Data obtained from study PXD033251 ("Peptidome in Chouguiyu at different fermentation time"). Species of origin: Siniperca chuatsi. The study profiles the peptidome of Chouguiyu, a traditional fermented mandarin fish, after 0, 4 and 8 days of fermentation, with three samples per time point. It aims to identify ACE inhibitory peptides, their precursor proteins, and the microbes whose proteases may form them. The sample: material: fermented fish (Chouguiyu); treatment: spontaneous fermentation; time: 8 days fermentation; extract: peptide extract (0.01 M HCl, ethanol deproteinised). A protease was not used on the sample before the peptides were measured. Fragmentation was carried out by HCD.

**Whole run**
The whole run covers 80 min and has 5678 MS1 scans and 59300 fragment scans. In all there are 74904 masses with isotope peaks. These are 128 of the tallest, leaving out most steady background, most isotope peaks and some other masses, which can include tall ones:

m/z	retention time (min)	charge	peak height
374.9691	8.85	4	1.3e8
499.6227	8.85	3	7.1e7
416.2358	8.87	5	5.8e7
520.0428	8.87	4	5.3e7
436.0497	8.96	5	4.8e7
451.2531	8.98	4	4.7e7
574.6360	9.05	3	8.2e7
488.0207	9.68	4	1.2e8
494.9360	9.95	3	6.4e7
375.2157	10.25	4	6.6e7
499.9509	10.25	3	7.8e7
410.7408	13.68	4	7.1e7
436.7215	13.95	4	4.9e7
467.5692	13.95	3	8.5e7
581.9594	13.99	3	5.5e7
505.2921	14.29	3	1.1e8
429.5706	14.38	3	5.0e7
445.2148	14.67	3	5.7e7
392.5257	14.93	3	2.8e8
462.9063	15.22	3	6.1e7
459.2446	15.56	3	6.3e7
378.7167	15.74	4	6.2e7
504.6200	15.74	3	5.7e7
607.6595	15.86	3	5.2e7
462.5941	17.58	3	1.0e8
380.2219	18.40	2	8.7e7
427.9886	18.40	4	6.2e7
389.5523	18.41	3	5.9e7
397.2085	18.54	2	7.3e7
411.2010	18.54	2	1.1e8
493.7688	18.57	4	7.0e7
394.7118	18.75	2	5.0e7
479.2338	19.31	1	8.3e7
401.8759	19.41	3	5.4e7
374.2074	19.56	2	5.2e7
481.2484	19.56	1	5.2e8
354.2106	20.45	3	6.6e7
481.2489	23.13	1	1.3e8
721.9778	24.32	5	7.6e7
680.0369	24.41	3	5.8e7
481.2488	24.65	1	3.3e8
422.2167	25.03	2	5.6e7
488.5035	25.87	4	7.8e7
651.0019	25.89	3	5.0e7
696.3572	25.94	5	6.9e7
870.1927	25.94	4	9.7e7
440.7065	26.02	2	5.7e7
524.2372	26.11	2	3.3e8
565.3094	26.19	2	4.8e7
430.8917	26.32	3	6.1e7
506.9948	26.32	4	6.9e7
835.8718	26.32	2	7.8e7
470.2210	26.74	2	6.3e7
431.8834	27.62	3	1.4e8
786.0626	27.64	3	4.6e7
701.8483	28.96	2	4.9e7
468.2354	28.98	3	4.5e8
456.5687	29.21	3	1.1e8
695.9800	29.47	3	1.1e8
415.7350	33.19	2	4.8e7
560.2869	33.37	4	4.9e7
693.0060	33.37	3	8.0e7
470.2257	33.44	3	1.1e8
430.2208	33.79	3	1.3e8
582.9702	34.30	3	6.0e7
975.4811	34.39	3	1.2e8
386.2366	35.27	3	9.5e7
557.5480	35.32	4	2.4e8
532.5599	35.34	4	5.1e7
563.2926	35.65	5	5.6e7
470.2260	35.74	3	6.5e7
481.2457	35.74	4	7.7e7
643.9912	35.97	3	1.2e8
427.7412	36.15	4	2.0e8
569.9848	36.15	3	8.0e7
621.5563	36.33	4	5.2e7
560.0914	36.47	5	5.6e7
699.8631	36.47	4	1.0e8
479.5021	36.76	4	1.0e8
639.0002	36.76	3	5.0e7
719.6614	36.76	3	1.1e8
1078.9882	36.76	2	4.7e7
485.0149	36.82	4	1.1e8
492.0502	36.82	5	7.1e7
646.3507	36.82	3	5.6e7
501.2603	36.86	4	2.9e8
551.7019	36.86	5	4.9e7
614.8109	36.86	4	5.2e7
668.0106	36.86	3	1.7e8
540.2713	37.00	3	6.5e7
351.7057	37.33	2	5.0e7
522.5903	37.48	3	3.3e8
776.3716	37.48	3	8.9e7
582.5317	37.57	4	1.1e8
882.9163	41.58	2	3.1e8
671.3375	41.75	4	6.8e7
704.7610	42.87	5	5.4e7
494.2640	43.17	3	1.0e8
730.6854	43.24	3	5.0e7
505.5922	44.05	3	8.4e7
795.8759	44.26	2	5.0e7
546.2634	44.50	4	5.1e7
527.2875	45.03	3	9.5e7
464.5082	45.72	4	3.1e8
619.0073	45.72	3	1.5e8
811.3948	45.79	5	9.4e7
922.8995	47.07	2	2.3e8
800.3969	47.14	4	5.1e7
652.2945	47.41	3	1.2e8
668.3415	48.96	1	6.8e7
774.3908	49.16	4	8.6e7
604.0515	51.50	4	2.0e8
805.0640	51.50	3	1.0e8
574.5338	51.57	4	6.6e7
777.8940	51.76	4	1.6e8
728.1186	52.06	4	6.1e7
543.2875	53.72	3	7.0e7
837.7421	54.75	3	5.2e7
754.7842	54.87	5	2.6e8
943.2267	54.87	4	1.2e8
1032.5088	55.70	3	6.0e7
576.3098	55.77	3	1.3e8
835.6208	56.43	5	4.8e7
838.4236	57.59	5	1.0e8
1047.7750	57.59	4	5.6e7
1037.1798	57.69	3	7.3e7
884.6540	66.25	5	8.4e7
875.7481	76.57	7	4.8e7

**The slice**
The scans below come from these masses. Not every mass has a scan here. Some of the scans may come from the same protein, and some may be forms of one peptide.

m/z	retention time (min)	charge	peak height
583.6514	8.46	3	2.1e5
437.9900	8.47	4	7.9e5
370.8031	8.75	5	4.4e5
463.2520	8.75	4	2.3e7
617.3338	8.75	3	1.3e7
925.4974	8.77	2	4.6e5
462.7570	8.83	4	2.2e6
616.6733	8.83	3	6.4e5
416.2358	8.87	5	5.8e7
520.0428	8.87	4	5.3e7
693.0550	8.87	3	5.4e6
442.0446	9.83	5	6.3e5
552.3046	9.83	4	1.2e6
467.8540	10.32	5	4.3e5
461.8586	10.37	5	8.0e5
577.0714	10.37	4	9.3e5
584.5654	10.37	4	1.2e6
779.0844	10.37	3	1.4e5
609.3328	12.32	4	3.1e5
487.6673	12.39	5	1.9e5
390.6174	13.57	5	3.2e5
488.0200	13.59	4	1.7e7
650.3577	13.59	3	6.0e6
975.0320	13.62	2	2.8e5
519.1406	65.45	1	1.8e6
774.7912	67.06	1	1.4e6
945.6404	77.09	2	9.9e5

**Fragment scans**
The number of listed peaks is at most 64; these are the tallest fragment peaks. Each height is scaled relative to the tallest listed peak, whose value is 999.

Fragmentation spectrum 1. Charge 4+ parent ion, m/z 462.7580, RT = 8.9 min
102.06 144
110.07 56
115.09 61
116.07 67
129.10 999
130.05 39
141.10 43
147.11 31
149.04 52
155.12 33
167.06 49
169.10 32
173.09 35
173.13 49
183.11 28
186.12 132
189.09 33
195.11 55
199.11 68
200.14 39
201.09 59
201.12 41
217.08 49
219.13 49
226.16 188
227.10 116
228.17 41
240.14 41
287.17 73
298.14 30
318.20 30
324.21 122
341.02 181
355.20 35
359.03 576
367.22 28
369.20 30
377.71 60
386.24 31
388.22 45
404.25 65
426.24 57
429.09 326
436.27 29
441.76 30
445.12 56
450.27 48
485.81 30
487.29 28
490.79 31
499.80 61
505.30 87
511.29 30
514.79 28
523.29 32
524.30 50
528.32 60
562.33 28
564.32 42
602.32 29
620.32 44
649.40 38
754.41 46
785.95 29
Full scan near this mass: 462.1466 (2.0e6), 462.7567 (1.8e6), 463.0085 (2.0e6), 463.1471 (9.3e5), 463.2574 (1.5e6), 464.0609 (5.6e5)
Marked peaks: y2 at 219.13, y4 at 404.25, y5 at 505.30, y6 at 620.32, b2 at 228.17, b9^2+ at 450.27, b10^2+ at 499.80, b11^2+ at 564.32, y2-H2O at 201.12, y4-H2O at 386.24, y5-H2O at 487.29, y6-H2O at 602.32, b9-NH3^2+ at 441.76, b10-H2O^2+ at 490.79, immonium E at 102.06
Suggested sequence: VKKEGGKATVETDTGKTV - probable, 90%
From: Fast skeletal muscle myosin heavy chain isoform 3 (G0YU50, Siniperca chuatsi)

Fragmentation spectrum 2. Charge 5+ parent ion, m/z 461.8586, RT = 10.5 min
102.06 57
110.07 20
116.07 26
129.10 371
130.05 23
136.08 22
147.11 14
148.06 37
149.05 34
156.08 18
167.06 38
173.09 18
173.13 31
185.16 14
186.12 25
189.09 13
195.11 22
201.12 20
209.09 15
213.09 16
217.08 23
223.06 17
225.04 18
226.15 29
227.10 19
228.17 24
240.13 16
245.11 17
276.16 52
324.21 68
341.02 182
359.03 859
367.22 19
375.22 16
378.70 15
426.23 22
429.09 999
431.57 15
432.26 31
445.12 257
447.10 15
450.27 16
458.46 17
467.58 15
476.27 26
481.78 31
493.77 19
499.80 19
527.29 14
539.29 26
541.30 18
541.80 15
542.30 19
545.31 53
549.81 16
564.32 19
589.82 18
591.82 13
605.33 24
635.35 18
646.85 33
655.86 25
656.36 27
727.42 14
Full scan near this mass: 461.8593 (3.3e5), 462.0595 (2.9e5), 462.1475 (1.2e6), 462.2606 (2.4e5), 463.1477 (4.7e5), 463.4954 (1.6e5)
Compared with scan 1, this peptide measures about 457.25 Da heavier. Recurring here: that scan's b2, b9^2+, b10^2+ and b11^2+.
Marked peaks: y1 at 148.06, y2 at 276.16, y3 at 375.22, y4 at 476.27, y9^2+ at 481.78, y10^2+ at 539.29, y11^2+ at 589.82, b2 at 228.17, b9^2+ at 450.27, b10^2+ at 499.80, b11^2+ at 564.32, y1-H2O at 130.05, precursor-NH3^5+ at 458.46, immonium E at 102.06
Suggested sequence: VKKEGGKATVETDTGKTVTVKE - probable, 90%
From: Fast skeletal muscle myosin heavy chain isoform 3 (G0YU50, Siniperca chuatsi)

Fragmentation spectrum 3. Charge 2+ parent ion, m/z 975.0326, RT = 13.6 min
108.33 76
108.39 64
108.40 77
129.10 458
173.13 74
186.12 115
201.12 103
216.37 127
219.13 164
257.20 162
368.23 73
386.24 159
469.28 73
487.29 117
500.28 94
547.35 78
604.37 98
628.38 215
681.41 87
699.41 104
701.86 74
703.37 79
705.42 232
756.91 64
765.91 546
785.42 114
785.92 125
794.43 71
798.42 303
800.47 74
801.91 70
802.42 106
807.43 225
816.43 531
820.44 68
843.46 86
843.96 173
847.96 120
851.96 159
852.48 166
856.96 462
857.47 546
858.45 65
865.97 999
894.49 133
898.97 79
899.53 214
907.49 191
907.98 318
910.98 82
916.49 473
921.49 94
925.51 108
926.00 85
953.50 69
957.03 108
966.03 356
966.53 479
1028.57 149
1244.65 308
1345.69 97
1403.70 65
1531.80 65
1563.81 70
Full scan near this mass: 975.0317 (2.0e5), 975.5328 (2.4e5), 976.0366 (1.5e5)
Marked peaks: y2 at 219.13, y5 at 547.35, y6 at 604.37, y7 at 705.42, y8 at 820.44, y9 at 921.49, y16 at 1563.81, y18^2+ at 910.98, b2 at 257.20, b3 at 386.24, b5 at 500.28, b6 at 628.38, b7 at 699.41, b8 at 800.47, b9 at 899.53, b10 at 1028.57, b12 at 1244.65, b13 at 1345.69, b14^2+ at 701.86, b15^2+ at 765.91, b16^2+ at 816.43, b17^2+ at 865.97, b18^2+ at 916.49, y2-H2O at 201.12, y8-H2O at 802.42, b3-H2O at 368.23, b7-H2O at 681.41, b15-H2O^2+ at 756.91, b16-H2O^2+ at 807.43, b17-H2O^2+ at 856.96, b18-H2O^2+ at 907.49, b18-NH3^2+ at 907.98, precursor-H2O^2+ at 966.03, precursor-NH3^2+ at 966.53, GK internal at 186.12, b17-H2O^2+ 13C at 857.47
Suggested sequence: KKEGGKATVETDTGKTVTV - confident, 99%
From: Fast skeletal muscle myosin heavy chain isoform 3 (G0YU50, Siniperca chuatsi)

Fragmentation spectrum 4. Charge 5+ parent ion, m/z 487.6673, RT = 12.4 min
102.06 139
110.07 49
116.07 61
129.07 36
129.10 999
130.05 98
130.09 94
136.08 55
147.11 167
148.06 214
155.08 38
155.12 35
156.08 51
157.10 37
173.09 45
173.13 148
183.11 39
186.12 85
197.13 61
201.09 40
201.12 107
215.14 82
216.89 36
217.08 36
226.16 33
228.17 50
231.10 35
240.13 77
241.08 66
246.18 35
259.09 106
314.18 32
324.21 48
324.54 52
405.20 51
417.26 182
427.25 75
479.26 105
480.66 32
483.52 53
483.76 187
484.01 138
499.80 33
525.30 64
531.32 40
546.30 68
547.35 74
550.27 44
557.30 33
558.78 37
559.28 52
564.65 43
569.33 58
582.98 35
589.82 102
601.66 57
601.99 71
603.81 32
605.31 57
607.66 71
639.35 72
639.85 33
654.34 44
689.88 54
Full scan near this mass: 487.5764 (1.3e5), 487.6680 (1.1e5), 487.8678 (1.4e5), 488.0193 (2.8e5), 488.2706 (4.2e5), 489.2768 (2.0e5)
Relative to scan 2, the neutral mass is about 129.04 Da heavier. The peaks in common include scan 2's b2, b10^2+ and y1. Shifted by that mass, divided by the ion's charge: scan 2's y2 to 405.20 (y3 here), y4 to 605.31 (y5 here), y9^2+ to 546.30 (y10^2+ here), y10^2+ to 603.81 (y11^2+ here), y11^2+ to 654.34 (y12^2+ here).
Marked peaks: y1 at 148.06, y3 at 405.20, y5 at 605.31, y10^2+ at 546.30, y11^2+ at 603.81, y12^2+ at 654.34, b2 at 228.17, b10^2+ at 499.80, y1-H2O at 130.05, y2-H2O at 259.09, b5-NH3 at 525.30, immonium E at 102.06
Suggested sequence: VKKEGGKATVETDTGKTVTVKEE - probable, 90%
From: Fast skeletal muscle myosin heavy chain isoform 3 (G0YU50, Siniperca chuatsi)

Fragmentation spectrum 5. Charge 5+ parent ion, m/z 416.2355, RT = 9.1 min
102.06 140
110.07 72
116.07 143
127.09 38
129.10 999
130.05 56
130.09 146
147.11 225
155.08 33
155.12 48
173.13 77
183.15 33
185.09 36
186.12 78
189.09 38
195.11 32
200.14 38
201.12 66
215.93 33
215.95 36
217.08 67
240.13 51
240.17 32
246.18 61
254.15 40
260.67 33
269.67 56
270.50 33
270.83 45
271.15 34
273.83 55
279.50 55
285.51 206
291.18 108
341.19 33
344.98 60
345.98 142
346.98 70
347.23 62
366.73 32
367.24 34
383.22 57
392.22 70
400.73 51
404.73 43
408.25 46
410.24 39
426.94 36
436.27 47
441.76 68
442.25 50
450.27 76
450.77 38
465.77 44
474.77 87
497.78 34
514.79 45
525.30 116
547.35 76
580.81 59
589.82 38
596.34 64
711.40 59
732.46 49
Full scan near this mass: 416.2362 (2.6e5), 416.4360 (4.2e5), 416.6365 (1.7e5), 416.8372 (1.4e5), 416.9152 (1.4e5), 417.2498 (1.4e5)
Marked peaks: y1 at 147.11, y2 at 246.18, y3 at 347.23, y5 at 547.35, y7 at 732.46, y7^2+ at 366.73, y9^2+ at 474.77, y10^2+ at 525.30, y11^2+ at 589.82, b2^2+ at 129.10, b8^2+ at 400.73, b9^2+ at 450.27, b10^2+ at 514.79, y1-NH3 at 130.09, y8-H2O^2+ at 408.25, y9-H2O^2+ at 465.77, y11-H2O^2+ at 580.81, b2-NH3 at 240.17, b8-NH3^2+ at 392.22, b9-NH3^2+ at 441.76, TV-CO internal at 173.13, GK internal at 186.12, TD-CO internal at 189.09, KA internal at 200.14, TV internal at 201.12, TD internal at 217.08, immonium E at 102.06
Suggested sequence: KKEGGKATVETDTGKTVTVK - confident, 99%
From: Fast skeletal muscle myosin heavy chain isoform 3 (G0YU50, Siniperca chuatsi)

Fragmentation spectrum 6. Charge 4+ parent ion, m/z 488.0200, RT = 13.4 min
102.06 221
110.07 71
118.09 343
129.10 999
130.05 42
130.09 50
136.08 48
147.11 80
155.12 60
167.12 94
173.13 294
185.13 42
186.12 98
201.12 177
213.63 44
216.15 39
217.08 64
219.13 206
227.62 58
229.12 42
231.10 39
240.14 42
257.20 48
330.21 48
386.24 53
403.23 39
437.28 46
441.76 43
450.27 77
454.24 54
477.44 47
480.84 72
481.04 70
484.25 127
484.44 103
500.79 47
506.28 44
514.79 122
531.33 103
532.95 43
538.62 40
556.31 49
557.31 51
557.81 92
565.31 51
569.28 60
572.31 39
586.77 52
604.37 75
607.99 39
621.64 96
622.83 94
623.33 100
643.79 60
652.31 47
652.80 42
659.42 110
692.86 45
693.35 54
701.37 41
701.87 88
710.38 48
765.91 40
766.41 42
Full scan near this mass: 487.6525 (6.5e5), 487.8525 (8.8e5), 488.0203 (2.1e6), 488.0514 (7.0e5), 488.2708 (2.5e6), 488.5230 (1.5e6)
Same neutral mass as scan 3, in a different charge state and at about the same time. Recurring here: scan 3's b2, b3, b14^2+, b15^2+ and y2.
Marked peaks: y1 at 118.09, y2 at 219.13, b2 at 257.20, b2^2+ at 129.10, b3 at 386.24, b9^2+ at 450.27, b10^2+ at 514.79, b11^2+ at 565.31, b12^2+ at 622.83, b14^2+ at 701.87, b15^2+ at 765.91, y2-H2O at 201.12, b9-NH3^2+ at 441.76, b10-NH3^2+ at 506.28, b11-H2O^2+ at 556.31, b14-H2O^2+ at 692.86, b14-NH3^2+ at 693.35, GK internal at 186.12, TD internal at 217.08, VE internal at 229.12, ET internal at 231.10, immonium E at 102.06, b12^2+ 13C at 623.33, b15^2+ 13C at 766.41
Suggested sequence: KKEGGKATVETDTGKTVTV - confident, 99%
From: Fast skeletal muscle myosin heavy chain isoform 3 (G0YU50, Siniperca chuatsi)

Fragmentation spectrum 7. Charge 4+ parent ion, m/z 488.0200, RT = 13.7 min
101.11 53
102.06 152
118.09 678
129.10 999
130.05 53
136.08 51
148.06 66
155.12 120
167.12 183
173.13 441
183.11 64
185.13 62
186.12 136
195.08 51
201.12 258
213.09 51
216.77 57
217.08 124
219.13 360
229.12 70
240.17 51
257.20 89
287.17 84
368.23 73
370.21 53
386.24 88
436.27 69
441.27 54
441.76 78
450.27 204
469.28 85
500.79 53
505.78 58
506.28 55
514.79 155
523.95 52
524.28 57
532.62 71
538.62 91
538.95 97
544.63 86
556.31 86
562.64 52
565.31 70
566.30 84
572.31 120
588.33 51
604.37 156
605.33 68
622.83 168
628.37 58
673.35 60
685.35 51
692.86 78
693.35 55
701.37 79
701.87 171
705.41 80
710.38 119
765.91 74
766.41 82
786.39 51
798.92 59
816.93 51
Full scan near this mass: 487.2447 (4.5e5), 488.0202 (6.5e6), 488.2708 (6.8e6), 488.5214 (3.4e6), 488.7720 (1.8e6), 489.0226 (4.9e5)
The same precursor as scan 6 and at about the same time. The peaks in common include scan 6's b9^2+, b10^2+, b11^2+, b12^2+, b14^2+, b15^2+, y1 and y2.
Marked peaks: y1 at 118.09, y2 at 219.13, y6 at 604.37, y7 at 705.41, b2 at 257.20, b2^2+ at 129.10, b3 at 386.24, b6 at 628.37, b9^2+ at 450.27, b10^2+ at 514.79, b11^2+ at 565.31, b12^2+ at 622.83, b13^2+ at 673.35, b14^2+ at 701.87, b15^2+ at 765.91, b16^3+ at 544.63, y2-H2O at 201.12, y11-H2O^2+ at 566.30, b2-NH3 at 240.17, b3-H2O at 368.23, b9-H2O^2+ at 441.27, b9-NH3^2+ at 441.76, b10-H2O^2+ at 505.78, b10-NH3^2+ at 506.28, b11-H2O^2+ at 556.31, b14-H2O^2+ at 692.86, b14-NH3^2+ at 693.35, a1 at 101.11, GK internal at 186.12, TD internal at 217.08, VE internal at 229.12, TGK internal at 287.17, immonium E at 102.06, b15^2+ 13C at 766.41
Suggested sequence: KKEGGKATVETDTGKTVTV - confident, 99%
From: Fast skeletal muscle myosin heavy chain isoform 3 (G0YU50, Siniperca chuatsi)

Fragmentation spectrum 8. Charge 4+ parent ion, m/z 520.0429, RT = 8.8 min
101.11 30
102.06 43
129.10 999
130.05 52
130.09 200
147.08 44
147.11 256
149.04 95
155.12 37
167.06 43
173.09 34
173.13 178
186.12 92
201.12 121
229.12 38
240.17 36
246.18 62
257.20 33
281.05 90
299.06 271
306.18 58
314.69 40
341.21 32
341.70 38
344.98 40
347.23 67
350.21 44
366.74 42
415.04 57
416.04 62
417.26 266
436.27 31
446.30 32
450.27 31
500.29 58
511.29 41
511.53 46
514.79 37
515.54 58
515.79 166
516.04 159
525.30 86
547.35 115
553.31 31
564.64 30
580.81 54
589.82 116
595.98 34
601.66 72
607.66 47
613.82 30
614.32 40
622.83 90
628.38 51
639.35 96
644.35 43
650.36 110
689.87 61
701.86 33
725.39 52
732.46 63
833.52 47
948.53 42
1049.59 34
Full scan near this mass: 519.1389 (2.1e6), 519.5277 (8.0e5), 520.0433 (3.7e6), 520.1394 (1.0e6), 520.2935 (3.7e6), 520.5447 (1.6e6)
Same neutral mass as scan 5, in a different charge state and at about the same time. Shared peaks include that scan's y1, y2, y3, y5, y7, y7^2+, y10^2+ and y11^2+.
Marked peaks: y1 at 147.11, y2 at 246.18, y3 at 347.23, y4 at 446.30, y5 at 547.35, y7 at 732.46, y7^2+ at 366.74, y8 at 833.52, y8^2+ at 417.26, y9 at 948.53, y10 at 1049.59, y10^2+ at 525.30, y11^2+ at 589.82, y12^2+ at 639.35, y13^2+ at 689.87, y14^2+ at 725.39, y17^3+ at 564.64, y18^3+ at 607.66, y19^3+ at 650.36, b2 at 257.20, b2^2+ at 129.10, b5 at 500.29, b6 at 628.38, b6^2+ at 314.69, b7^2+ at 350.21, b9^2+ at 450.27, b10^2+ at 514.79, b12^2+ at 622.83, b14^2+ at 701.86, b19^3+ at 644.35, y1-NH3 at 130.09, y11-H2O^2+ at 580.81, b2-NH3 at 240.17, b6-NH3^2+ at 306.18, b7-H2O^2+ at 341.21, b7-NH3^2+ at 341.70, b12-H2O^2+ at 613.82, b12-NH3^2+ at 614.32, a1 at 101.11, precursor-H2O^4+ at 515.54, precursor-NH3^4+ at 515.79, AT internal at 173.09, TV-CO internal at 173.13, GK internal at 186.12, TV internal at 201.12, VE internal at 229.12, immonium E at 102.06, precursor-NH3^4+ 13C at 516.04
Suggested sequence: KKEGGKATVETDTGKTVTVK - confident, 99%
From: Fast skeletal muscle myosin heavy chain isoform 3 (G0YU50, Siniperca chuatsi)

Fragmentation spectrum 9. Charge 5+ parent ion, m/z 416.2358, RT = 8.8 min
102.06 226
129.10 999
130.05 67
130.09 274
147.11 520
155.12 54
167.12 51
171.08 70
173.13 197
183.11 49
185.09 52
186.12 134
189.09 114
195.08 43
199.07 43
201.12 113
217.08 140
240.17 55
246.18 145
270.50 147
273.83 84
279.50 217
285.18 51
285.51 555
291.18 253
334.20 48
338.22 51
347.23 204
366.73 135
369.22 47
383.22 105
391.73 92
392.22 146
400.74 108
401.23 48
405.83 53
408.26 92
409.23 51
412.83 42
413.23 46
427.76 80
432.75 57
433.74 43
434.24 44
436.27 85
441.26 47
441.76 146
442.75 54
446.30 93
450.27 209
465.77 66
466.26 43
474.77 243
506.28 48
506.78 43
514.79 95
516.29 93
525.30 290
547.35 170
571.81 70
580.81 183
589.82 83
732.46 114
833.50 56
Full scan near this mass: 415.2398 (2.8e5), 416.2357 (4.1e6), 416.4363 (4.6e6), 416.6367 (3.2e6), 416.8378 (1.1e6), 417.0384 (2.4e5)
Same neutral mass as scan 8, in a different charge state and at about the same time. The peaks in common include scan 8's y3, y4, y5, y7, y7^2+, y8, y10^2+ and y11^2+.
Marked peaks: y1 at 147.11, y2 at 246.18, y3 at 347.23, y4 at 446.30, y5 at 547.35, y6^2+ at 338.22, y7 at 732.46, y7^2+ at 366.73, y8 at 833.50, y9^2+ at 474.77, y10^2+ at 525.30, y11^2+ at 589.82, b2^2+ at 129.10, b8^2+ at 400.74, b9^2+ at 450.27, b10^2+ at 514.79, y1-NH3 at 130.09, y8-H2O^2+ at 408.26, y9-H2O^2+ at 465.77, y9-NH3^2+ at 466.26, y10-H2O^2+ at 516.29, y11-H2O^2+ at 580.81, b2-NH3 at 240.17, b8-H2O^2+ at 391.73, b8-NH3^2+ at 392.22, b9-H2O^2+ at 441.26, b9-NH3^2+ at 441.76, b10-NH3^2+ at 506.28, precursor-NH3^5+ at 412.83, TV-CO internal at 173.13, TV-H2O internal at 183.11, GK internal at 186.12, TD-CO internal at 189.09, TD-H2O internal at 199.07, TV internal at 201.12, TD internal at 217.08, immonium E at 102.06
Suggested sequence: KKEGGKATVETDTGKTVTVK - confident, 99%
From: Fast skeletal muscle myosin heavy chain isoform 3 (G0YU50, Siniperca chuatsi)

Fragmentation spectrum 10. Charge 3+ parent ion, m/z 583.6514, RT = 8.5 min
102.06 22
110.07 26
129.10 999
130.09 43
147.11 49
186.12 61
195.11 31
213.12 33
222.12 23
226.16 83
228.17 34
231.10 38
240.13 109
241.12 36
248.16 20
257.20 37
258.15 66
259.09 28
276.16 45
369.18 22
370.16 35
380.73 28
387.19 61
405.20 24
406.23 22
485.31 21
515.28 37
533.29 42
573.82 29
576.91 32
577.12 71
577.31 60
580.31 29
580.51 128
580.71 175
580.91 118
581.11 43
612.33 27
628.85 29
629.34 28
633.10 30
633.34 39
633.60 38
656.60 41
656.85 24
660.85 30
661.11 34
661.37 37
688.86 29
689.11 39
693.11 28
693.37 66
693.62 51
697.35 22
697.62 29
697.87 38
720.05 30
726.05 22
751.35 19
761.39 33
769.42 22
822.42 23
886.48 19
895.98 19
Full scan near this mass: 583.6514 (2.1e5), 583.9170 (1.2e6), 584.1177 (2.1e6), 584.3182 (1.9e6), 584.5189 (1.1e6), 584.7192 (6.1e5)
Marked peaks: y2 at 248.16, y4 at 406.23, y7 at 751.35, y14^2+ at 697.35, y15^2+ at 761.39, b2 at 228.17, b4 at 485.31, y1-H2O at 102.06
Suggested sequence: VKKEGGKATVETDTGKT - probable, 90%
From: Fast skeletal muscle myosin heavy chain isoform 3 (G0YU50, Siniperca chuatsi)

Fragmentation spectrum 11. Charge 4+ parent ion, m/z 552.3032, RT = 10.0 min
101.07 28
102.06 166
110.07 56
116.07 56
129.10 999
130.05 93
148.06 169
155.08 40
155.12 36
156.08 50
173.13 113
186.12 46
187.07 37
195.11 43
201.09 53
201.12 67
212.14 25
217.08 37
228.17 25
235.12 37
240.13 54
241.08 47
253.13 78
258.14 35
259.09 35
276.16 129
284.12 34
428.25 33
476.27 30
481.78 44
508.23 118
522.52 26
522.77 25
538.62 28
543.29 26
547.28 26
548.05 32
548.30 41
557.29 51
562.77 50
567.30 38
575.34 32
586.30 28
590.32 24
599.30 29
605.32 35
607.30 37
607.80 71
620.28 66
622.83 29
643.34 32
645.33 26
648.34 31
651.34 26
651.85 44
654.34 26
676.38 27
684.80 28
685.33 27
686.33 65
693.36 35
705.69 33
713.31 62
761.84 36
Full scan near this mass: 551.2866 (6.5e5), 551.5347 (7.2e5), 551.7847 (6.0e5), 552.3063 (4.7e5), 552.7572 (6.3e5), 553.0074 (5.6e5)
Against scan 2, this peptide measures about 99.07 Da lighter. Recurring here: that scan's y1, y2, y4 and y9^2+.
Marked peaks: y1 at 148.06, y2 at 276.16, y4 at 476.27, y5 at 575.34, y6 at 676.38, y9^2+ at 481.78, y12^2+ at 654.34, b2^2+ at 129.10, b12^2+ at 622.83, y1-H2O at 130.05, y2-H2O at 258.14, y12-H2O^2+ at 645.33, precursor-NH3^4+ at 548.05, TV-CO internal at 173.13, GK internal at 186.12, EG internal at 187.07, TV internal at 201.12, TD internal at 217.08, VK internal at 228.17, immonium E at 102.06, precursor-NH3^4+ 13C at 548.30
Suggested sequence: KKEGGKATVETDTGKTVTVKE - probable, 90%
From: Fast skeletal muscle myosin heavy chain isoform 3 (G0YU50, Siniperca chuatsi)

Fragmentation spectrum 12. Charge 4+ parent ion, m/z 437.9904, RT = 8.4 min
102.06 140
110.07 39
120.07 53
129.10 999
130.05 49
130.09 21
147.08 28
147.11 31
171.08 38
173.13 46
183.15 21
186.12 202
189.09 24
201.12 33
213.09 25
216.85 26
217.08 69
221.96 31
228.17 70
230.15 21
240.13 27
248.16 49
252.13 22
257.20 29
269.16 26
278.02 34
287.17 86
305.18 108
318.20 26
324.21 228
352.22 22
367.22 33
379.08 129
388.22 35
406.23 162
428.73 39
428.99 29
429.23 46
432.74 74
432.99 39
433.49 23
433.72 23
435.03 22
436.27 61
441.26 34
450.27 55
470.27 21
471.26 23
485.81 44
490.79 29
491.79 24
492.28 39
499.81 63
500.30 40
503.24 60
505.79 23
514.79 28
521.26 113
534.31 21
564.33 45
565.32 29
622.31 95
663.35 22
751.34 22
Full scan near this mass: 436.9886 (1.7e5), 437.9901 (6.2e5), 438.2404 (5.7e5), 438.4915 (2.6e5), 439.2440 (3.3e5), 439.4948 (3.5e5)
Same neutral mass as scan 10, at another charge and at about the same time. Recurring here: that scan's b2, y2, y4 and y7.
Marked peaks: y1 at 120.07, y2 at 248.16, y3 at 305.18, y4 at 406.23, y5 at 521.26, y6 at 622.31, y7 at 751.34, b2 at 228.17, b9^2+ at 450.27, b10^2+ at 499.81, b11^2+ at 564.33, y1-H2O at 102.06, y2-H2O at 230.15, y3-H2O at 287.17, y4-H2O at 388.22, y5-H2O at 503.24, y5-H2O^2+ at 252.13, b9-H2O^2+ at 441.26, b10-H2O^2+ at 490.79, b13-H2O^2+ at 663.35, precursor-H2O^4+ at 433.49
Suggested sequence: VKKEGGKATVETDTGKT - confident, 99%
From: Fast skeletal muscle myosin heavy chain isoform 3 (G0YU50, Siniperca chuatsi)

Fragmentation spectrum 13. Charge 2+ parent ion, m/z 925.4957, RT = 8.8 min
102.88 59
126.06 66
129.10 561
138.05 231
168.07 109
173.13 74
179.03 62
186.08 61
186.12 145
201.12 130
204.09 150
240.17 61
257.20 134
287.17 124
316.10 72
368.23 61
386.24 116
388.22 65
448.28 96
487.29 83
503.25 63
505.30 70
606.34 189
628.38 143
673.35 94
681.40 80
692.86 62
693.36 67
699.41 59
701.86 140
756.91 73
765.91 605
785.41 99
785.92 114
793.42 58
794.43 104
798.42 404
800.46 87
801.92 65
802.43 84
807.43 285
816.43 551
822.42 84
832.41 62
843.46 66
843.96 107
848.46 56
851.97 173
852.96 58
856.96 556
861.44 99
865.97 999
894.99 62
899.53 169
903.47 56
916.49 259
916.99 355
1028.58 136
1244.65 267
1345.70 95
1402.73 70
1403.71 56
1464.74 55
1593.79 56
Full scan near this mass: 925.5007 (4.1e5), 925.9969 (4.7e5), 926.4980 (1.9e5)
Compared with scan 3, the neutral mass is about 99.07 Da lighter. Recurring here: scan 3's b9, b10, b12, b13, b14^2+, b15^2+, b16^2+ and b17^2+. Shifted by that mass: scan 3's y5 to 448.28 (y4 here), y6 to 505.30 (y5 here), y7 to 606.34 (y6 here), y9 to 822.42 (y8 here), y16 to 1464.74 (y15 here).
Marked peaks: y4 at 448.28, y5 at 505.30, y6 at 606.34, y8 at 822.42, y15 at 1464.74, y16 at 1593.79, y17^2+ at 861.44, b2 at 257.20, b3 at 386.24, b6 at 628.38, b7 at 699.41, b8 at 800.46, b9 at 899.53, b10 at 1028.58, b12 at 1244.65, b13 at 1345.70, b13^2+ at 673.35, b14 at 1402.73, b14^2+ at 701.86, b15^2+ at 765.91, b16^2+ at 816.43, b17^2+ at 865.97, y2-H2O at 201.12, y5-H2O at 487.29, b2-NH3 at 240.17, b3-H2O at 368.23, b7-H2O at 681.40, b14-H2O^2+ at 692.86, b15-H2O^2+ at 756.91, b16-H2O^2+ at 807.43, b17-H2O^2+ at 856.96, precursor-H2O^2+ at 916.49, precursor-NH3^2+ at 916.99, GK internal at 186.12, TGK internal at 287.17, TGKT internal at 388.22, b14-H2O^2+ 13C at 693.36
Suggested sequence: KKEGGKATVETDTGKTVT - confident, 99%
From: Fast skeletal muscle myosin heavy chain isoform 3 (G0YU50, Siniperca chuatsi)

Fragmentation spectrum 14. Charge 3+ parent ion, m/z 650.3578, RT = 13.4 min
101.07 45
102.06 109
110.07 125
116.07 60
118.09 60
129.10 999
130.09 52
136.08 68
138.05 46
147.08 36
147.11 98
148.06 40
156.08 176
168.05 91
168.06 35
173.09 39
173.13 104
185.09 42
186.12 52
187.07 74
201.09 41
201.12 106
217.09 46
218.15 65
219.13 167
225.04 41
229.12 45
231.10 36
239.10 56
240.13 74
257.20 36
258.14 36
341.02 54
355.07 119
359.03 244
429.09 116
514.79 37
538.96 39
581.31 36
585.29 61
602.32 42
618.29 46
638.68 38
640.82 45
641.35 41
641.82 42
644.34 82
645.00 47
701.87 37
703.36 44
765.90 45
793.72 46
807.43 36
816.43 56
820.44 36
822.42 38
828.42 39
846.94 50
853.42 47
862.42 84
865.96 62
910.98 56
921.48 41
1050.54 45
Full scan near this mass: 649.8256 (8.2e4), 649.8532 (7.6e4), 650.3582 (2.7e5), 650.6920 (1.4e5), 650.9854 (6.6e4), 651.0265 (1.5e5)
Same neutral mass as scan 6, at another charge and at about the same time. The peaks in common include that scan's b2, b2^2+, b10^2+, b14^2+, b15^2+, y1 and y2.
Marked peaks: y1 at 118.09, y2 at 219.13, y8 at 820.44, y9 at 921.48, y10 at 1050.54, y17^2+ at 846.94, y18^2+ at 910.98, b2 at 257.20, b2^2+ at 129.10, b10^2+ at 514.79, b14^2+ at 701.87, b15^2+ at 765.90, b16^2+ at 816.43, b17^2+ at 865.96, y2-H2O at 201.12, b16-H2O^2+ at 807.43, precursor-H2O^3+ at 644.34, immonium E at 102.06
Suggested sequence: KKEGGKATVETDTGKTVTV - confident, 99%
From: Fast skeletal muscle myosin heavy chain isoform 3 (G0YU50, Siniperca chuatsi)

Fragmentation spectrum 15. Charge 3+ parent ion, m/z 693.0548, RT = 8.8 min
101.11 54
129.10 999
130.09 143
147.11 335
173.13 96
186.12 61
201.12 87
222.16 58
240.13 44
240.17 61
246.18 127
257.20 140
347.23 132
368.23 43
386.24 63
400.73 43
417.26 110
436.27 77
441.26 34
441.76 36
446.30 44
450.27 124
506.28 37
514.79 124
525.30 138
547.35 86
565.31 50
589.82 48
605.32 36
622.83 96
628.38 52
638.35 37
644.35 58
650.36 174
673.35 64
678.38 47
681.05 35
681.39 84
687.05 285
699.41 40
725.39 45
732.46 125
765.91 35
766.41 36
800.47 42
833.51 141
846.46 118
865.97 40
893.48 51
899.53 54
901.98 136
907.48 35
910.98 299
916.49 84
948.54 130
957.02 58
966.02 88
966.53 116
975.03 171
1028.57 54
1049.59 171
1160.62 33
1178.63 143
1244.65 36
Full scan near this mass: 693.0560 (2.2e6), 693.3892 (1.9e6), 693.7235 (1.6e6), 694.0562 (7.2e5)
The same neutral mass as scan 9, in a different charge state and at about the same time. Shared peaks include that scan's y2, y3, y4, y5, y7, y8, y10^2+ and y11^2+.
Marked peaks: y1 at 147.11, y2 at 246.18, y3 at 347.23, y4 at 446.30, y5 at 547.35, y7 at 732.46, y8 at 833.51, y8^2+ at 417.26, y9 at 948.54, y10 at 1049.59, y10^2+ at 525.30, y11 at 1178.63, y11^2+ at 589.82, y14^2+ at 725.39, y17^2+ at 846.46, y18^2+ at 910.98, y19^2+ at 975.03, y19^3+ at 650.36, b2 at 257.20, b2^2+ at 129.10, b3 at 386.24, b6 at 628.38, b7 at 699.41, b8 at 800.47, b8^2+ at 400.73, b9 at 899.53, b9^2+ at 450.27, b10 at 1028.57, b10^2+ at 514.79, b11^2+ at 565.31, b12 at 1244.65, b12^2+ at 622.83, b13^2+ at 673.35, b15^2+ at 765.91, b17^2+ at 865.97, b18^2+ at 916.49, b19^2+ at 966.02, y1-NH3 at 130.09, y11-H2O at 1160.62, y18-H2O^2+ at 901.98, b2-NH3 at 240.17, b3-H2O at 368.23, b9-H2O^2+ at 441.26, b9-NH3^2+ at 441.76, b10-NH3^2+ at 506.28, b18-H2O^2+ at 907.48, b19-H2O^2+ at 957.02, a1 at 101.11, precursor-H2O^3+ at 687.05, TV-CO internal at 173.13, GK internal at 186.12, TV internal at 201.12, b15^2+ 13C at 766.41, b19^2+ 13C at 966.53
Suggested sequence: KKEGGKATVETDTGKTVTVK - confident, 99%
From: Fast skeletal muscle myosin heavy chain isoform 3 (G0YU50, Siniperca chuatsi)

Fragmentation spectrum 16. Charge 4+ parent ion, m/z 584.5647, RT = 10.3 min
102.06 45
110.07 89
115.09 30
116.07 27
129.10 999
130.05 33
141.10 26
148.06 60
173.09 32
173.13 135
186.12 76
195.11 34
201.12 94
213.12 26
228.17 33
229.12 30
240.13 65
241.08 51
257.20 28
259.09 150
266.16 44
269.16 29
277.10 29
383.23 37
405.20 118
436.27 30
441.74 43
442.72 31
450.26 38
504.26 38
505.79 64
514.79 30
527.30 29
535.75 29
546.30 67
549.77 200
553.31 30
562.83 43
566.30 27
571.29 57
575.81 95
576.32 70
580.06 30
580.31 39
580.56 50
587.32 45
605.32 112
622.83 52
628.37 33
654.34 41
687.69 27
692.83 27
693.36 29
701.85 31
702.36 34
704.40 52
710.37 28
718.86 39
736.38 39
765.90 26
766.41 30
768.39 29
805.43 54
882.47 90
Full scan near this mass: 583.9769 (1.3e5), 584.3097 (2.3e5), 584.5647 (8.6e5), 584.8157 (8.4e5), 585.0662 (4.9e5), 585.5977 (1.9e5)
Against scan 4, this peptide measures about 99.07 Da lighter. Shared peaks include that scan's y1, y3, y5, y10^2+ and y12^2+. Moved by the same mass, divided by the ion's charge: scan 4's b10^2+ to 450.26 (b9^2+ here).
Marked peaks: y1 at 148.06, y2 at 277.10, y3 at 405.20, y4 at 504.26, y5 at 605.32, y7 at 805.43, y10^2+ at 546.30, y12^2+ at 654.34, y13^2+ at 718.86, y14^2+ at 768.39, y21^3+ at 736.38, b2 at 257.20, b2^2+ at 129.10, b6 at 628.37, b9^2+ at 450.26, b10^2+ at 514.79, b12^2+ at 622.83, b14^2+ at 701.85, b15^2+ at 765.90, y1-H2O at 130.05, y2-H2O at 259.09, b10-H2O^2+ at 505.79, b14-NH3^2+ at 693.36, precursor-H2O^4+ at 580.06, precursor-NH3^4+ at 580.31, AT internal at 173.09, TV-CO internal at 173.13, GK internal at 186.12, TV internal at 201.12, VK internal at 228.17, VE internal at 229.12, immonium E at 102.06, precursor-NH3^4+ 13C at 580.56, b14^2+ 13C at 702.36, b15^2+ 13C at 766.41
Suggested sequence: KKEGGKATVETDTGKTVTVKEE - confident, 99%
From: Fast skeletal muscle myosin heavy chain isoform 3 (G0YU50, Siniperca chuatsi)

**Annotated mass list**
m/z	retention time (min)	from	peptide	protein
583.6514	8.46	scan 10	VKKEGGKATVETDTGKT	Fast skeletal muscle myosin heavy chain isoform 3 (G0YU50)
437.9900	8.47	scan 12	VKKEGGKATVETDTGKT	Fast skeletal muscle myosin heavy chain isoform 3 (G0YU50)
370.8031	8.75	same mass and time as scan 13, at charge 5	KKEGGKATVETDTGKTVT	Fast skeletal muscle myosin heavy chain isoform 3 (G0YU50)
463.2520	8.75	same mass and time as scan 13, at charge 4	KKEGGKATVETDTGKTVT	Fast skeletal muscle myosin heavy chain isoform 3 (G0YU50)
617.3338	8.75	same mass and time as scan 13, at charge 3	KKEGGKATVETDTGKTVT	Fast skeletal muscle myosin heavy chain isoform 3 (G0YU50)
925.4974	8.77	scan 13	KKEGGKATVETDTGKTVT	Fast skeletal muscle myosin heavy chain isoform 3 (G0YU50)
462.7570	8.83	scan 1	VKKEGGKATVETDTGKTV	Fast skeletal muscle myosin heavy chain isoform 3 (G0YU50)
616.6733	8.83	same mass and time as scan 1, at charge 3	VKKEGGKATVETDTGKTV	Fast skeletal muscle myosin heavy chain isoform 3 (G0YU50)
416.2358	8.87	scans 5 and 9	KKEGGKATVETDTGKTVTVK	Fast skeletal muscle myosin heavy chain isoform 3 (G0YU50)
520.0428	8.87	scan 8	KKEGGKATVETDTGKTVTVK	Fast skeletal muscle myosin heavy chain isoform 3 (G0YU50)
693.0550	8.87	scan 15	KKEGGKATVETDTGKTVTVK	Fast skeletal muscle myosin heavy chain isoform 3 (G0YU50)
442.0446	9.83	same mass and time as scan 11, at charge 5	KKEGGKATVETDTGKTVTVKE	Fast skeletal muscle myosin heavy chain isoform 3 (G0YU50)
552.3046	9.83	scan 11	KKEGGKATVETDTGKTVTVKE	Fast skeletal muscle myosin heavy chain isoform 3 (G0YU50)
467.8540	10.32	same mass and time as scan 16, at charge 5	KKEGGKATVETDTGKTVTVKEE	Fast skeletal muscle myosin heavy chain isoform 3 (G0YU50)
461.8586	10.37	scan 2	VKKEGGKATVETDTGKTVTVKE	Fast skeletal muscle myosin heavy chain isoform 3 (G0YU50)
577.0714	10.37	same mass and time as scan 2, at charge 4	VKKEGGKATVETDTGKTVTVKE	Fast skeletal muscle myosin heavy chain isoform 3 (G0YU50)
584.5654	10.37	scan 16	KKEGGKATVETDTGKTVTVKEE	Fast skeletal muscle myosin heavy chain isoform 3 (G0YU50)
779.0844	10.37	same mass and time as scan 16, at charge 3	KKEGGKATVETDTGKTVTVKEE	Fast skeletal muscle myosin heavy chain isoform 3 (G0YU50)
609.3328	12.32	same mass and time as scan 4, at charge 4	VKKEGGKATVETDTGKTVTVKEE	Fast skeletal muscle myosin heavy chain isoform 3 (G0YU50)
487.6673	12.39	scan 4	VKKEGGKATVETDTGKTVTVKEE	Fast skeletal muscle myosin heavy chain isoform 3 (G0YU50)
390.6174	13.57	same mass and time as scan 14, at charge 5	KKEGGKATVETDTGKTVTV	Fast skeletal muscle myosin heavy chain isoform 3 (G0YU50)
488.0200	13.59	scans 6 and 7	KKEGGKATVETDTGKTVTV	Fast skeletal muscle myosin heavy chain isoform 3 (G0YU50)
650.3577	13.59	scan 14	KKEGGKATVETDTGKTVTV	Fast skeletal muscle myosin heavy chain isoform 3 (G0YU50)
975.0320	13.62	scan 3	KKEGGKATVETDTGKTVTV	Fast skeletal muscle myosin heavy chain isoform 3 (G0YU50)
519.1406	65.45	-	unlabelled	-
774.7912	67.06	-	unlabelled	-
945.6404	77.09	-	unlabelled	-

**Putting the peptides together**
- Scans 1, 2, 3, 4, 5, 6, 7, 8, 9, 10, 11, 12, 13, 14, 15 and 16: 9 peptides of Fast skeletal muscle myosin heavy chain isoform 3 (G0YU50, Siniperca chuatsi). These scans cover residues 53-75 of its 1937 residues.